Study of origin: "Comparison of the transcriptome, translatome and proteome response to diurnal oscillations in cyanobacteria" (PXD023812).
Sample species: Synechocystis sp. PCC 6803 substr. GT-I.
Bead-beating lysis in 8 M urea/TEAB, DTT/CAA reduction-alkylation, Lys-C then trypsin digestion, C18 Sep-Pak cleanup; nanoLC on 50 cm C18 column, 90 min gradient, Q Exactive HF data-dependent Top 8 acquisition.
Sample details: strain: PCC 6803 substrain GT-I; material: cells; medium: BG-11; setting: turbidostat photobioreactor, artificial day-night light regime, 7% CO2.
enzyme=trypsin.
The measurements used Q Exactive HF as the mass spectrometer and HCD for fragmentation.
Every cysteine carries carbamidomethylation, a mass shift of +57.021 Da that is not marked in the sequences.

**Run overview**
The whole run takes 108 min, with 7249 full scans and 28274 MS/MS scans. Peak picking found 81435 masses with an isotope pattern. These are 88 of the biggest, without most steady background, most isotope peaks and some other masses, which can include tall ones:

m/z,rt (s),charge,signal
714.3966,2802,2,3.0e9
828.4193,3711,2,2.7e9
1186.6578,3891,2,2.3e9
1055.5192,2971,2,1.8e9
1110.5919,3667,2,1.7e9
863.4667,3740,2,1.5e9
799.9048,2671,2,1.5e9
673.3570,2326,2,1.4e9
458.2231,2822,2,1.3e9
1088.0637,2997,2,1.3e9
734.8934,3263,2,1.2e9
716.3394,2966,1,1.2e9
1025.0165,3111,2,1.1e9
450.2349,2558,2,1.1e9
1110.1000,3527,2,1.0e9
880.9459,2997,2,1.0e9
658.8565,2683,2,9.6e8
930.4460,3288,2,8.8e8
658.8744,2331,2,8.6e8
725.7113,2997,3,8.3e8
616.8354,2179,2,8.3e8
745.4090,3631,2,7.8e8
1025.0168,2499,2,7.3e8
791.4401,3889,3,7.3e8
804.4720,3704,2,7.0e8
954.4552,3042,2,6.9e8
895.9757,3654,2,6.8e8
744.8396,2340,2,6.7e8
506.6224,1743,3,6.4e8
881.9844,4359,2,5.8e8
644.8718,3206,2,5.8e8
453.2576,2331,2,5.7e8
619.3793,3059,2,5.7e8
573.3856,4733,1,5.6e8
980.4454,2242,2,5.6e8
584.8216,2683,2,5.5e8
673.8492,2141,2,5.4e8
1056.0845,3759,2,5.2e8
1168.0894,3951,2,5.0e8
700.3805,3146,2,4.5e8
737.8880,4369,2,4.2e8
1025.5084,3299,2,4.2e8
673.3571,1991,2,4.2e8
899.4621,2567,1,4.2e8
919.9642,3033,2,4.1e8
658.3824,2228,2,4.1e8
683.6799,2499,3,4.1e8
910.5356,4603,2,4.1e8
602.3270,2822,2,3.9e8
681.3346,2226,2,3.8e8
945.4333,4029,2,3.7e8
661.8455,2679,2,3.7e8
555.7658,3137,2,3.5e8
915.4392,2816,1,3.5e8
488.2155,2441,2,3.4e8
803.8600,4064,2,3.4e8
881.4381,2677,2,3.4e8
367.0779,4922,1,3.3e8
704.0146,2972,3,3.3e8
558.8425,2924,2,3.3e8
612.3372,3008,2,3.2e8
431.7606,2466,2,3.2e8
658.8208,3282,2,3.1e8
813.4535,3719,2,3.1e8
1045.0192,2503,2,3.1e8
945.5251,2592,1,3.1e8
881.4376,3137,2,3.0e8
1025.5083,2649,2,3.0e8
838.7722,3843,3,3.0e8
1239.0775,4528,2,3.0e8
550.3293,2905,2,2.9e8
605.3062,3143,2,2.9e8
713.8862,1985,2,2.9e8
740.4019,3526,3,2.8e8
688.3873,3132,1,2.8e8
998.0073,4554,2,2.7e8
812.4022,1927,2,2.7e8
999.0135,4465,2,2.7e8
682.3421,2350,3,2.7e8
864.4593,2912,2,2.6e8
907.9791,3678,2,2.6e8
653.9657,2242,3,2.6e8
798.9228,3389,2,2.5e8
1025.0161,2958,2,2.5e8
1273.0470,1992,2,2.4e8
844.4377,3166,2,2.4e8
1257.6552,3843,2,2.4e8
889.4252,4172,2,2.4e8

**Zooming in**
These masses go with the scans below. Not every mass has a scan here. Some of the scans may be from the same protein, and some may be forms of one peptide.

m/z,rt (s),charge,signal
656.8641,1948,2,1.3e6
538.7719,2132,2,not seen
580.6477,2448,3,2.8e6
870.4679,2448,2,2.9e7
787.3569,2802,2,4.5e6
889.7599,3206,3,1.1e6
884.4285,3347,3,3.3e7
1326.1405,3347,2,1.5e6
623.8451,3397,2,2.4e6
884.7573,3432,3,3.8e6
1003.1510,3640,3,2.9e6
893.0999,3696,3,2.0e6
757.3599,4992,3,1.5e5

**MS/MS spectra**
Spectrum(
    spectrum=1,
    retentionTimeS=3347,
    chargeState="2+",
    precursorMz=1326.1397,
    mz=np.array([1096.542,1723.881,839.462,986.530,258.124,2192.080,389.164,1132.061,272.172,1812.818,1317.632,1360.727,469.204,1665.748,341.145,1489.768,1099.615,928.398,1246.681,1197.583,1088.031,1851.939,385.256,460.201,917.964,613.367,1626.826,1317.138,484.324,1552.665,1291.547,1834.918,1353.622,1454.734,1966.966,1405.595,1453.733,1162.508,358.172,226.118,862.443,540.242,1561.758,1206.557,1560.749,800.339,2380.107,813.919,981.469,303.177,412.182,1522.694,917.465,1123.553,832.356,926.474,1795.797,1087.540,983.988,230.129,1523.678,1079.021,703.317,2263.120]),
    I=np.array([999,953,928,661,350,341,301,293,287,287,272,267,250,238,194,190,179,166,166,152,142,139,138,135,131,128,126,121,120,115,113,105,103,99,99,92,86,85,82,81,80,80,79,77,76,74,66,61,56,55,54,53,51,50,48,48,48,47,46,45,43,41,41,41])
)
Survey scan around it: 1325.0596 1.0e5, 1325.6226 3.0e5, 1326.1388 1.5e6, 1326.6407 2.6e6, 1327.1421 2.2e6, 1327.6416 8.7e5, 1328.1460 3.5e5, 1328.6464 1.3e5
Proposed peptide: AWMAPQDQPHENFIFPEEVLPR
Posterior probability: 0.99
From: Photosystem II D2 protein (psbD, P09192)
Fragment annotation:
internal PQ: 226.118
a2: 230.129
b2: 258.124
y2: 272.172
internal PQD: 341.145
y3: 385.256
b3: 389.164
internal APQD: 412.182
b4: 460.201
internal PQDQ: 469.204
y4: 484.324
y5: 613.367
internal PQDQPH: 703.317
b7: 800.339
y13^2+: 813.919
y7: 839.462
y14^2+: 862.443
y15-H2O^2+: 917.465
y15-NH3^2+: 917.964
y15^2+: 926.474
b8: 928.398
y16^2+: 983.988
y8: 986.530
y18-H2O^2+: 1087.540
y18-NH3^2+: 1088.031
y18^2+: 1096.542
y9: 1099.615
y19-NH3^2+: 1123.553
y19^2+: 1132.061
b10: 1162.508
y20^2+: 1197.583
y10: 1246.681
b11: 1291.547
prec-H2O^2+: 1317.138
prec-NH3^2+: 1317.632
y11: 1360.727
b12: 1405.595
y12: 1489.768
b13: 1552.665
y13: 1626.826
b14: 1665.748
y14: 1723.881
b15-NH3: 1795.797
b15: 1812.818
y15-NH3: 1834.918
y15: 1851.939
y16: 1966.966
y18: 2192.080
y19: 2263.120
b20: 2380.107

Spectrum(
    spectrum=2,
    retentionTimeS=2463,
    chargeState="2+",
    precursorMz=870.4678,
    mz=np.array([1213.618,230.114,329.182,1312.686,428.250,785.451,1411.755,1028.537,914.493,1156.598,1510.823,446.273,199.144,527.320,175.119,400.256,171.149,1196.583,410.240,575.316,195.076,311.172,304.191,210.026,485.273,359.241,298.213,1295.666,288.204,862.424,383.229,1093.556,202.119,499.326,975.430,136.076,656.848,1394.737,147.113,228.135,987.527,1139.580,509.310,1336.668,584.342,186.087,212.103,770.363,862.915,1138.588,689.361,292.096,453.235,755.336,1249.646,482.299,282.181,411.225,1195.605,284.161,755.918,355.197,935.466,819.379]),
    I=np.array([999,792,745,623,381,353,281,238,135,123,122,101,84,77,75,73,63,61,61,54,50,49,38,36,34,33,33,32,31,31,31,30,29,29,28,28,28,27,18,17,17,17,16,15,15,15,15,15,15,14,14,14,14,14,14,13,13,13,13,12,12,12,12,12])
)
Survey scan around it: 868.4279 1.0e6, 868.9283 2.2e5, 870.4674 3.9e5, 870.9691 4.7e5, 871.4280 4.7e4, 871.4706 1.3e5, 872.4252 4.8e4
Proposed peptide: TQVVVGQNEPIESALR
Posterior probability: 0.99
From: Small ribosomal subunit protein bS21 (rpsU, P48949)
Fragment annotation:
internal VV-CO: 171.149
y1: 175.119
internal GQ: 186.087
internal VV: 199.144
a2: 202.119
b2-H2O: 212.103
internal QV: 228.135
b2: 230.114
y2: 288.204
internal VVV: 298.213
b3-H2O: 311.172
b3: 329.182
y3: 359.241
a4: 400.256
b4-H2O: 410.240
b4-NH3: 411.225
b4: 428.250
y4: 446.273
a5: 499.326
b5-H2O: 509.310
b5: 527.320
y5: 575.316
b6: 584.342
y12^2+: 656.848
y14^2+: 755.918
y7: 785.451
y8: 914.493
y9: 1028.537
y10-H2O: 1138.588
y10-NH3: 1139.580
y10: 1156.598
y11-H2O: 1195.605
y11-NH3: 1196.583
y11: 1213.618
y12-NH3: 1295.666
y12: 1312.686
y13-NH3: 1394.737
y13: 1411.755
y14: 1510.823

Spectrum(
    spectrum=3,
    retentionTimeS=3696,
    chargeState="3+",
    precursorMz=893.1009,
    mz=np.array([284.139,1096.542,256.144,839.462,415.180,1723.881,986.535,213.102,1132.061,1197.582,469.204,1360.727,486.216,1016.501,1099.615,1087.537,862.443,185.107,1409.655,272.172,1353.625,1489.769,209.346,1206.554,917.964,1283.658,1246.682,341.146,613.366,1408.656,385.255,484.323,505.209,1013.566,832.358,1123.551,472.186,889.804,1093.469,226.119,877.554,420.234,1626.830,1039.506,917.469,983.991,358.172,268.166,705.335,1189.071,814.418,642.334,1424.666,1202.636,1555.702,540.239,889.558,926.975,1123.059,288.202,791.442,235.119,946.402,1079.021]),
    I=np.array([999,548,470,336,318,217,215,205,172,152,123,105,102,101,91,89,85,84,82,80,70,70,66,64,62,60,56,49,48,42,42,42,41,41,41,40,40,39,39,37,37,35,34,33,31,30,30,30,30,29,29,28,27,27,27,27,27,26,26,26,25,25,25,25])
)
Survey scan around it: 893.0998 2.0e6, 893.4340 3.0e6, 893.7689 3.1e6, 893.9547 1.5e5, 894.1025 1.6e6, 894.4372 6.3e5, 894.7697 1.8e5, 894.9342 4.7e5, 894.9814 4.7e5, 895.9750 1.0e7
Compared with scan 1, the neutral mass is about 26.02 Da heavier. Shared peaks include that scan's y12, y13, y14, y14^2+, y16^2+, y18^2+, y19^2+ and y20^2+. Shifted by that mass: that scan's b2 to 284.139, b3 to 415.180, b4 to 486.216.
Proposed peptide: [+26.0157]-AWMAPQDQPHENFIFPEEVLPR
Posterior probability: 0.85
From: Photosystem II D2 protein (psbD, P09192)
Fragment annotation:
internal PQ: 226.119
internal PH: 235.119
a2: 256.144
y2: 272.172
b2: 284.139
internal PQD: 341.146
y3: 385.255
b3: 415.180
y7^2+: 420.234
internal PQDQ: 469.204
y4: 484.323
b4: 486.216
y5: 613.366
y7: 839.462
y14^2+: 862.443
y15-H2O^2+: 917.469
y15-NH3^2+: 917.964
y16^2+: 983.991
y8: 986.535
y17-NH3^2+: 1039.506
y18-H2O^2+: 1087.537
y18^2+: 1096.542
y9: 1099.615
y19-H2O^2+: 1123.059
y19-NH3^2+: 1123.551
y19^2+: 1132.061
y20-NH3^2+: 1189.071
y20^2+: 1197.582
y10: 1246.682
y11: 1360.727
y12: 1489.769
y13: 1626.830
y14: 1723.881

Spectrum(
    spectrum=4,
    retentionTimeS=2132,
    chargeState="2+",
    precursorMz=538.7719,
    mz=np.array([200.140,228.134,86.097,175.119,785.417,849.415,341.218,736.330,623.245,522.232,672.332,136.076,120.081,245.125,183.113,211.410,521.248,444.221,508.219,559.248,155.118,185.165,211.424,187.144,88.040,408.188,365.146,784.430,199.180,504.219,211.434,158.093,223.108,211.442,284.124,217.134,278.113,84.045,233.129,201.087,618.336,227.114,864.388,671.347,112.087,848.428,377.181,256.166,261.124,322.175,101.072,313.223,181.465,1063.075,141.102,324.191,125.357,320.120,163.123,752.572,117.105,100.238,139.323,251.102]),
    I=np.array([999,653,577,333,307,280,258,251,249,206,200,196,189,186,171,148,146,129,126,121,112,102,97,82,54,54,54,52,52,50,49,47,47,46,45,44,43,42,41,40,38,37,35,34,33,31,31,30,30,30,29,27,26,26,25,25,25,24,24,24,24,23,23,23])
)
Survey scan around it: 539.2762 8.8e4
Proposed peptide: NILLN[+0.9840]EGM[+15.9949]R
Posterior probability: 0.98
From: Photosystem II D2 protein (psbD, P09192)
Fragment annotation:
E-H2O immonium: 84.045
L/I immonium: 86.097
R-NH3 immonium: 112.087
y1-NH3: 158.093
y1: 175.119
a2: 200.140
b2: 228.134
a3: 313.223
b3-NH3: 324.191
b3: 341.218
y4-CH4SO: 444.221
y4: 508.219
y5-CH4SO: 559.248
y5: 623.245
y6-CH4SO: 672.332
y6: 736.330
y7-CH4SO: 785.417
y7: 849.415

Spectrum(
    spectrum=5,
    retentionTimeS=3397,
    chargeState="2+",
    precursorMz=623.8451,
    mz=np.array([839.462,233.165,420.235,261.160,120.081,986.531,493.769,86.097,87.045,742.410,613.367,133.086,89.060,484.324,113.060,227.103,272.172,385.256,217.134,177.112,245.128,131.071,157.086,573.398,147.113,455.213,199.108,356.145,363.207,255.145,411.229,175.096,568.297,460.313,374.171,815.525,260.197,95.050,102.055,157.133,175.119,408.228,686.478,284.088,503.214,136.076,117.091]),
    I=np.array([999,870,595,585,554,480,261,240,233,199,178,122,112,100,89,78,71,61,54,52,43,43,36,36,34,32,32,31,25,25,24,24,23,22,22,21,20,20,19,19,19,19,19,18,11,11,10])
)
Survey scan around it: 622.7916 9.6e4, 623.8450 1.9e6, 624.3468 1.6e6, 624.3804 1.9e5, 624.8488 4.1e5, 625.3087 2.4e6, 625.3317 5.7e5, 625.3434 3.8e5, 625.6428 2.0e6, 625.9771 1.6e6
Against scan 1, this peptide measures about 1404.59 Da lighter. The peaks in common include scan 1's y2, y3, y4, y5, y7 and y8. Moved by the same mass: scan 1's b14 to 261.160 (b2 here), b15 to 408.228 (b3 here).
Proposed peptide: FIFPEEVLPR
Posterior probability: 0.99
From: Photosystem II D2 protein (psbD, P09192)
Fragment annotation:
L/I immonium: 86.097
E immonium: 102.055
F immonium: 120.081
y1: 175.119
internal PE-CO: 199.108
internal FP-CO: 217.134
internal PE: 227.103
a2: 233.165
internal FP: 245.128
y2-NH3: 255.145
b2: 261.160
y2: 272.172
internal PEE: 356.145
internal FPE: 374.171
y3: 385.256
b3: 408.228
y7-H2O^2+: 411.229
y7^2+: 420.235
internal PEEV: 455.213
y4: 484.324
y8^2+: 493.769
internal FPEE: 503.214
internal PEEVL: 568.297
y5: 613.367
y6: 742.410
y7: 839.462
y8: 986.531

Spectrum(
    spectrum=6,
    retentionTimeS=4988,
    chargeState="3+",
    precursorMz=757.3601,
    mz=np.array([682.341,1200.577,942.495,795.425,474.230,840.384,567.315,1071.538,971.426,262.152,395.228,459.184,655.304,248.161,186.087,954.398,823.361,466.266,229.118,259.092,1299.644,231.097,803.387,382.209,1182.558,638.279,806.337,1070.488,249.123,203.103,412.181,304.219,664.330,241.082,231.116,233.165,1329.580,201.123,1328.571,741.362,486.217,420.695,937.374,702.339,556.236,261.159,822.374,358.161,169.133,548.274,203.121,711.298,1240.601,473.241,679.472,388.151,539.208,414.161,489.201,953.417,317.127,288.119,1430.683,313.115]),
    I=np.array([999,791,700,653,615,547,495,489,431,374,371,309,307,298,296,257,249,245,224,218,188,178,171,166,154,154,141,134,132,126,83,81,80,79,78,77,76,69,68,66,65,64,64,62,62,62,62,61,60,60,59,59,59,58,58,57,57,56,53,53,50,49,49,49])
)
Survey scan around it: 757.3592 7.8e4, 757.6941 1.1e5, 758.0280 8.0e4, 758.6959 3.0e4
Proposed peptide: TENNPVGQMVEEFLDTAFTK
Posterior probability: 0.99
From: Protease (pqqE, P74305)
Fragment annotation:
internal GQ: 186.087
internal VE-CO: 201.123
a2: 203.103
internal MV-CO: 203.121
internal VE: 229.118
b2: 231.097
internal MV: 231.116
internal FL-CO: 233.165
internal EE-H2O: 241.082
y2: 248.161
internal FT: 249.123
internal EE: 259.092
internal FL: 261.159
internal DTA: 288.119
internal GQM: 317.127
internal VEE: 358.161
internal PVGQ: 382.209
y3: 395.228
b4: 459.184
y4: 466.266
internal MVEE: 489.201
b5-NH3: 539.208
b5: 556.236
y5: 567.315
b6-NH3: 638.279
b6: 655.304
y6-H2O: 664.330
y6: 682.341
y7: 795.425
b8-H2O: 822.374
b8-NH3: 823.361
b8: 840.384
y8: 942.495
b9-H2O: 953.417
b9-NH3: 954.398
b9: 971.426
b10: 1070.488
y9: 1071.538
y10-H2O: 1182.558
y10: 1200.577
y11: 1299.644
b12: 1328.571
b12 13C: 1329.580
y12: 1430.683

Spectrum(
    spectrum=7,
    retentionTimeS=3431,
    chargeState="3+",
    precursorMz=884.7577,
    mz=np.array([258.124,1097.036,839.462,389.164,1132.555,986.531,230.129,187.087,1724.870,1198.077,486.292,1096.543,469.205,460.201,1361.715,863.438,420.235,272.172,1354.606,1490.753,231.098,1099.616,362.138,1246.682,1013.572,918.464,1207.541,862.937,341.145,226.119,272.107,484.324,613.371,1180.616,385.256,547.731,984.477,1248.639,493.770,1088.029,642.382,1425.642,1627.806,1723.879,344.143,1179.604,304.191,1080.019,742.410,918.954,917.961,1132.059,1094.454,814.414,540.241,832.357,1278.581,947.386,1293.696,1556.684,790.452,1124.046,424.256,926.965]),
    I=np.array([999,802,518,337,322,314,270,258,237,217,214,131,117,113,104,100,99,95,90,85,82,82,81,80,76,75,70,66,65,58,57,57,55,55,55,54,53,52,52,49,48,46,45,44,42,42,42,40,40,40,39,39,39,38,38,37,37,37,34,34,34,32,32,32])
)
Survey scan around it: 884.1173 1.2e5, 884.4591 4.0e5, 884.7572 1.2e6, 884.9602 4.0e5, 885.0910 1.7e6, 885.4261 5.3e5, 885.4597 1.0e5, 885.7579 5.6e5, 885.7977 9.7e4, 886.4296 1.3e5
Against scan 1, this peptide measures about 0.99 Da heavier. The peaks in common include scan 1's y2, y3, y4, y5, y7, y8, y9 and y10. Shifted by that mass, divided by the ion's charge: that scan's y11 to 1361.715, y12 to 1490.753, y13 to 1627.806, y13^2+ to 814.414, y14 to 1724.870.
Proposed peptide: AWMAPQDQPHEN[+0.9840]FIFPEEVLPR
Posterior probability: 0.99
From: Photosystem II D2 protein (psbD, P09192)
Fragment annotation:
internal PQ: 226.119
a2: 230.129
b2: 258.124
y2: 272.172
internal PQD: 341.145
y3: 385.256
b3: 389.164
y7^2+: 420.235
b4: 460.201
internal PQDQ: 469.205
y4: 484.324
y8^2+: 493.770
y5: 613.371
y6: 742.410
y13^2+: 814.414
y7: 839.462
y14^2+: 862.937
y14^2+ 13C: 863.438
y15-H2O^2+: 917.961
y15-H2O^2+ 13C: 918.464
y15^2+: 926.965
y16^2+: 984.477
y8: 986.531
y18-H2O^2+: 1088.029
y18^2+: 1097.036
y9: 1099.616
y19-NH3^2+: 1124.046
y19^2+: 1132.555
y20^2+: 1198.077
y10: 1246.682
y11: 1361.715
y12: 1490.753
y13: 1627.806
y14: 1724.870

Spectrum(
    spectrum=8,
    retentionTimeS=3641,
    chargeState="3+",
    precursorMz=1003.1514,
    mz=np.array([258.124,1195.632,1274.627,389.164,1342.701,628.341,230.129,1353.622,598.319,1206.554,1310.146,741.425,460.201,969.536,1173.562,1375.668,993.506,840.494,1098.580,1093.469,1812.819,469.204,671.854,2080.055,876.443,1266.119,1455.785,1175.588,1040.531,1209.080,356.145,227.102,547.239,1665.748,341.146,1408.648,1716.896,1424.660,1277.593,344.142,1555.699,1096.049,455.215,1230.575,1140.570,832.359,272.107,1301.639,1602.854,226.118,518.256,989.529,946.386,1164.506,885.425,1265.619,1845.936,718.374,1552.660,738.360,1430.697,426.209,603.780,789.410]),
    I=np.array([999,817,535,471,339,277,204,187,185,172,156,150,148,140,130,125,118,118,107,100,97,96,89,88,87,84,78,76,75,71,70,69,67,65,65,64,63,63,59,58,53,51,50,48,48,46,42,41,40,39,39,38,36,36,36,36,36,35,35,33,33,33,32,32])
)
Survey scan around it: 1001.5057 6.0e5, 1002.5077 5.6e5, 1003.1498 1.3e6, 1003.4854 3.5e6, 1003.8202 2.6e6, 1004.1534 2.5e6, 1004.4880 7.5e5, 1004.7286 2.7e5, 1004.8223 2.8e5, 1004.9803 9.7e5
Compared with scan 7, the neutral mass is about 355.18 Da heavier. The peaks in common include that scan's b2, b3 and b4. Moved by the same mass, divided by the ion's charge: that scan's y11 to 1716.896 (y15 here), y12 to 1845.936 (y16 here), y14 to 2080.055 (y18 here), y14^2+ to 1040.531 (y18^2+ here), y18^2+ to 1274.627 (y22^2+ here).
Proposed peptide: AWMAPQDQPHENFIFPEEVLPRGN[+0.9840]AL
Posterior probability: 0.90
From: Photosystem II D2 protein (psbD, P09192)
Fragment annotation:
internal PQ: 226.118
internal PE: 227.102
a2: 230.129
b2: 258.124
internal PQD: 341.146
internal PEE: 356.145
b3: 389.164
internal PRGN[+0.9840]: 426.209
internal PEEV: 455.215
b4: 460.201
internal PQDQ: 469.204
y11^2+: 598.319
y6: 628.341
y12^2+: 671.854
internal PHENFI: 738.360
y7: 741.425
y8: 840.494
y9: 969.536
y18^2+: 1040.531
y19-NH3^2+: 1096.049
y10: 1098.580
y11: 1195.632
b21-NH3^2+: 1230.575
y22-H2O^2+: 1265.619
y22-NH3^2+: 1266.119
y22^2+: 1274.627
y23-NH3^2+: 1301.639
y23^2+: 1310.146
y12: 1342.701
y24^2+: 1375.668
y13: 1455.785
b13: 1552.660
y14: 1602.854
b14: 1665.748
y15: 1716.896
b15: 1812.819
y16: 1845.936
y18: 2080.055

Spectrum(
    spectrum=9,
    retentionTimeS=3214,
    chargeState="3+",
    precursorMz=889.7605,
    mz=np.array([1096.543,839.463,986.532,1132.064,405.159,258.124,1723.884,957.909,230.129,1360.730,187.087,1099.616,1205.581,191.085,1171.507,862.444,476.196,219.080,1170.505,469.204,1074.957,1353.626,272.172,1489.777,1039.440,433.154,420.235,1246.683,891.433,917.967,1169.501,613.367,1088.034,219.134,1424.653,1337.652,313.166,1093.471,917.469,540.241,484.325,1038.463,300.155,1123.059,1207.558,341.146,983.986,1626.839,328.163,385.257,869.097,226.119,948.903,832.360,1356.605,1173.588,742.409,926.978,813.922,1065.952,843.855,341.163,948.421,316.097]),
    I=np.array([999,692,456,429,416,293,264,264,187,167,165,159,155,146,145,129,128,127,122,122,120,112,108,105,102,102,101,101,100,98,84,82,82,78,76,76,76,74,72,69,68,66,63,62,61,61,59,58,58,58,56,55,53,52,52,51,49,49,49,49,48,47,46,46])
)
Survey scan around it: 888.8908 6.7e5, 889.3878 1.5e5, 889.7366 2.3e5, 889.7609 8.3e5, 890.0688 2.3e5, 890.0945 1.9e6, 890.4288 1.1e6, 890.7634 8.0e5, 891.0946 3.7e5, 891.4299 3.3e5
Compared with scan 1, the neutral mass is about 15.99 Da heavier. Shared peaks include scan 1's y12, y13, y13^2+, y14, y14^2+, y16^2+, y18^2+ and y19^2+. Moved by the same mass, divided by the ion's charge: scan 1's b3 to 405.159, b4 to 476.196, y20^2+ to 1205.581.
Proposed peptide: AWM[+15.9949]APQDQPHENFIFPEEVLPR
Posterior probability: 0.99
From: Photosystem II D2 protein (psbD, P09192)
Fragment annotation:
internal M[+15.9949]A-CO: 191.085
internal M[+15.9949]A: 219.080
internal PQ: 226.119
a2: 230.129
b2: 258.124
y2: 272.172
internal PQD: 341.146
b3-CH4SO: 341.163
y3: 385.257
b3: 405.159
y7^2+: 420.235
internal PQDQ: 469.204
b4: 476.196
y4: 484.325
y5: 613.367
y6: 742.409
y13^2+: 813.922
y7: 839.463
y14^2+: 862.444
y15-H2O^2+: 917.469
y15-NH3^2+: 917.967
y16^2+: 983.986
y8: 986.532
y18-NH3^2+: 1088.034
y18^2+: 1096.543
y9: 1099.616
y19-H2O^2+: 1123.059
y19^2+: 1132.064
y20-CH4SO^2+: 1173.588
y20^2+: 1205.581
y10: 1246.683
y11: 1360.730
y12: 1489.777
y13: 1626.839
y14: 1723.884

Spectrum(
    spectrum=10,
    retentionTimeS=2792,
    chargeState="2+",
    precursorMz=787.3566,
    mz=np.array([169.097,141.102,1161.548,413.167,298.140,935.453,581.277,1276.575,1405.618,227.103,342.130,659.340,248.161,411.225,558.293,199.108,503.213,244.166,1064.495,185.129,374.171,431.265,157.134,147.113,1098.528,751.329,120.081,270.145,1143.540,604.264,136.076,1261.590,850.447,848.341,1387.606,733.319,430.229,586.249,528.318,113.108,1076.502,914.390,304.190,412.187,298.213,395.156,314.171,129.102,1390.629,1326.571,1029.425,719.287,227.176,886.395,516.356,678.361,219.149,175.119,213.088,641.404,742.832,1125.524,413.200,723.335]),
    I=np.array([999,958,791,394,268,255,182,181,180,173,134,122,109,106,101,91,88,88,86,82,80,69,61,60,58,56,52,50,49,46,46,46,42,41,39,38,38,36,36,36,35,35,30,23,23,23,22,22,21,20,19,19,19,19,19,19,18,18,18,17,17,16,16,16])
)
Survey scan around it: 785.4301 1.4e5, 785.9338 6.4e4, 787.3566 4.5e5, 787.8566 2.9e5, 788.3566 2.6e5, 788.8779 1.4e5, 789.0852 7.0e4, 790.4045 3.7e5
Proposed peptide: [+26.0157]-AAEDPEFETFYTK
Posterior probability: 0.80
From: Photosystem II D2 protein (psbD, P09192), if the peptide is right
Fragment annotation:
F immonium: 120.081
y1-H2O: 129.102
Y immonium: 136.076
a2: 141.102
y1: 147.113
b2: 169.097
internal PE-CO: 199.108
internal DP: 213.088
internal PE: 227.103
y2: 248.161
a3: 270.145
b3: 298.140
internal EDP: 342.130
internal PEF: 374.171
b4-H2O: 395.156
y3: 411.225
internal TFY: 412.187
b4: 413.167
internal PEFE: 503.213
y4: 558.293
y9^2+: 581.277
internal PEFET: 604.264
y5: 659.340
internal PEFETF: 751.329
y7: 935.453
y8: 1064.495
y9-H2O: 1143.540
y9: 1161.548
y10: 1276.575
y11-H2O: 1387.606
y11: 1405.618

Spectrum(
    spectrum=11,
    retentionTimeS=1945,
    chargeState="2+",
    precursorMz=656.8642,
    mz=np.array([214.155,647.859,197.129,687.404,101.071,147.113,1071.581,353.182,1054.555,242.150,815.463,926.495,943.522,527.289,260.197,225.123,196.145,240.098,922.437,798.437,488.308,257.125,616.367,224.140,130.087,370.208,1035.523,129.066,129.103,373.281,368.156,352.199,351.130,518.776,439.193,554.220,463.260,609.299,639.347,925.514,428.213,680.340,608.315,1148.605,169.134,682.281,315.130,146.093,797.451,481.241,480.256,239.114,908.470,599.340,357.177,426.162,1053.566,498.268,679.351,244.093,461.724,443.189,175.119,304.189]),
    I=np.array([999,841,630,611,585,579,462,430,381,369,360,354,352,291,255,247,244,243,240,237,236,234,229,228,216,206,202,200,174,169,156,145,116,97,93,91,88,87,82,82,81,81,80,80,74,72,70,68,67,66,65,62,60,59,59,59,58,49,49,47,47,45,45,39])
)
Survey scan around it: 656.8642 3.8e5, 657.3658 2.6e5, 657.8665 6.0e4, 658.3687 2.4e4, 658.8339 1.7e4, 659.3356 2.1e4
Proposed peptide: QIQQQAQDLIK
Posterior probability: 0.99
From: Protease (pqqE, P74305)
Fragment annotation:
a1: 101.071
y1-H2O: 129.103
y1-NH3: 130.087
y1: 147.113
a2: 214.155
b2-H2O: 224.140
b2-NH3: 225.123
b2: 242.150
internal QD: 244.093
internal QQ: 257.125
y2: 260.197
internal AQD: 315.130
b3-H2O: 352.199
b3-NH3: 353.182
internal QDL: 357.177
b3: 370.208
y3: 373.281
internal AQDL: 428.213
internal QAQD: 443.189
y8-H2O^2+: 463.260
b4-H2O: 480.256
b4-NH3: 481.241
y4: 488.308
b4: 498.268
y9-H2O^2+: 527.289
y5-NH3: 599.340
b5-H2O: 608.315
b5-NH3: 609.299
y5: 616.367
prec-H2O^2+: 647.859
b6-H2O: 679.351
b6-NH3: 680.340
y6: 687.404
y7-H2O: 797.451
y7-NH3: 798.437
y7: 815.463
b8-H2O: 922.437
y8-H2O: 925.514
y8-NH3: 926.495
y8: 943.522
b9-H2O: 1035.523
y9-H2O: 1053.566
y9-NH3: 1054.555
y9: 1071.581
b10-H2O: 1148.605

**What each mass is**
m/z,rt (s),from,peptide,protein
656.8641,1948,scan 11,QIQQQAQDLIK,pqqE
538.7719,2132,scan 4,NILLN[+0.9840]EGM[+15.9949]R,psbD
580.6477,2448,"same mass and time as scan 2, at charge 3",TQVVVGQNEPIESALR,rpsU
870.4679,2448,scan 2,TQVVVGQNEPIESALR,rpsU
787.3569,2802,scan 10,[+26.0157]-AAEDPEFETFYTK (uncertain),"psbD, if the peptide is right"
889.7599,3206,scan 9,AWM[+15.9949]APQDQPHENFIFPEEVLPR,psbD
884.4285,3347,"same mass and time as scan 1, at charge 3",AWMAPQDQPHENFIFPEEVLPR,psbD
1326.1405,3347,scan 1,AWMAPQDQPHENFIFPEEVLPR,psbD
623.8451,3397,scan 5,FIFPEEVLPR,psbD
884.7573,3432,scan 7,AWMAPQDQPHEN[+0.9840]FIFPEEVLPR,psbD
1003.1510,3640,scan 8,AWMAPQDQPHENFIFPEEVLPRGN[+0.9840]AL,psbD
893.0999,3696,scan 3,[+26.0157]-AWMAPQDQPHENFIFPEEVLPR,psbD
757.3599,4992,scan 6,TENNPVGQMVEEFLDTAFTK,pqqE

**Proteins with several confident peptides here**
- Scans 1, 3, 4, 5, 7, 8 and 9: 4 peptides of Photosystem II D2 protein (psbD, P09192). These scans cover residues 318-352 of its 352 residues. Scan 10 may belong here too.
- Scans 6 and 11: 2 peptides of Protease (pqqE, P74305). These scans cover residues 159-169 and 239-258 of its 524 residues.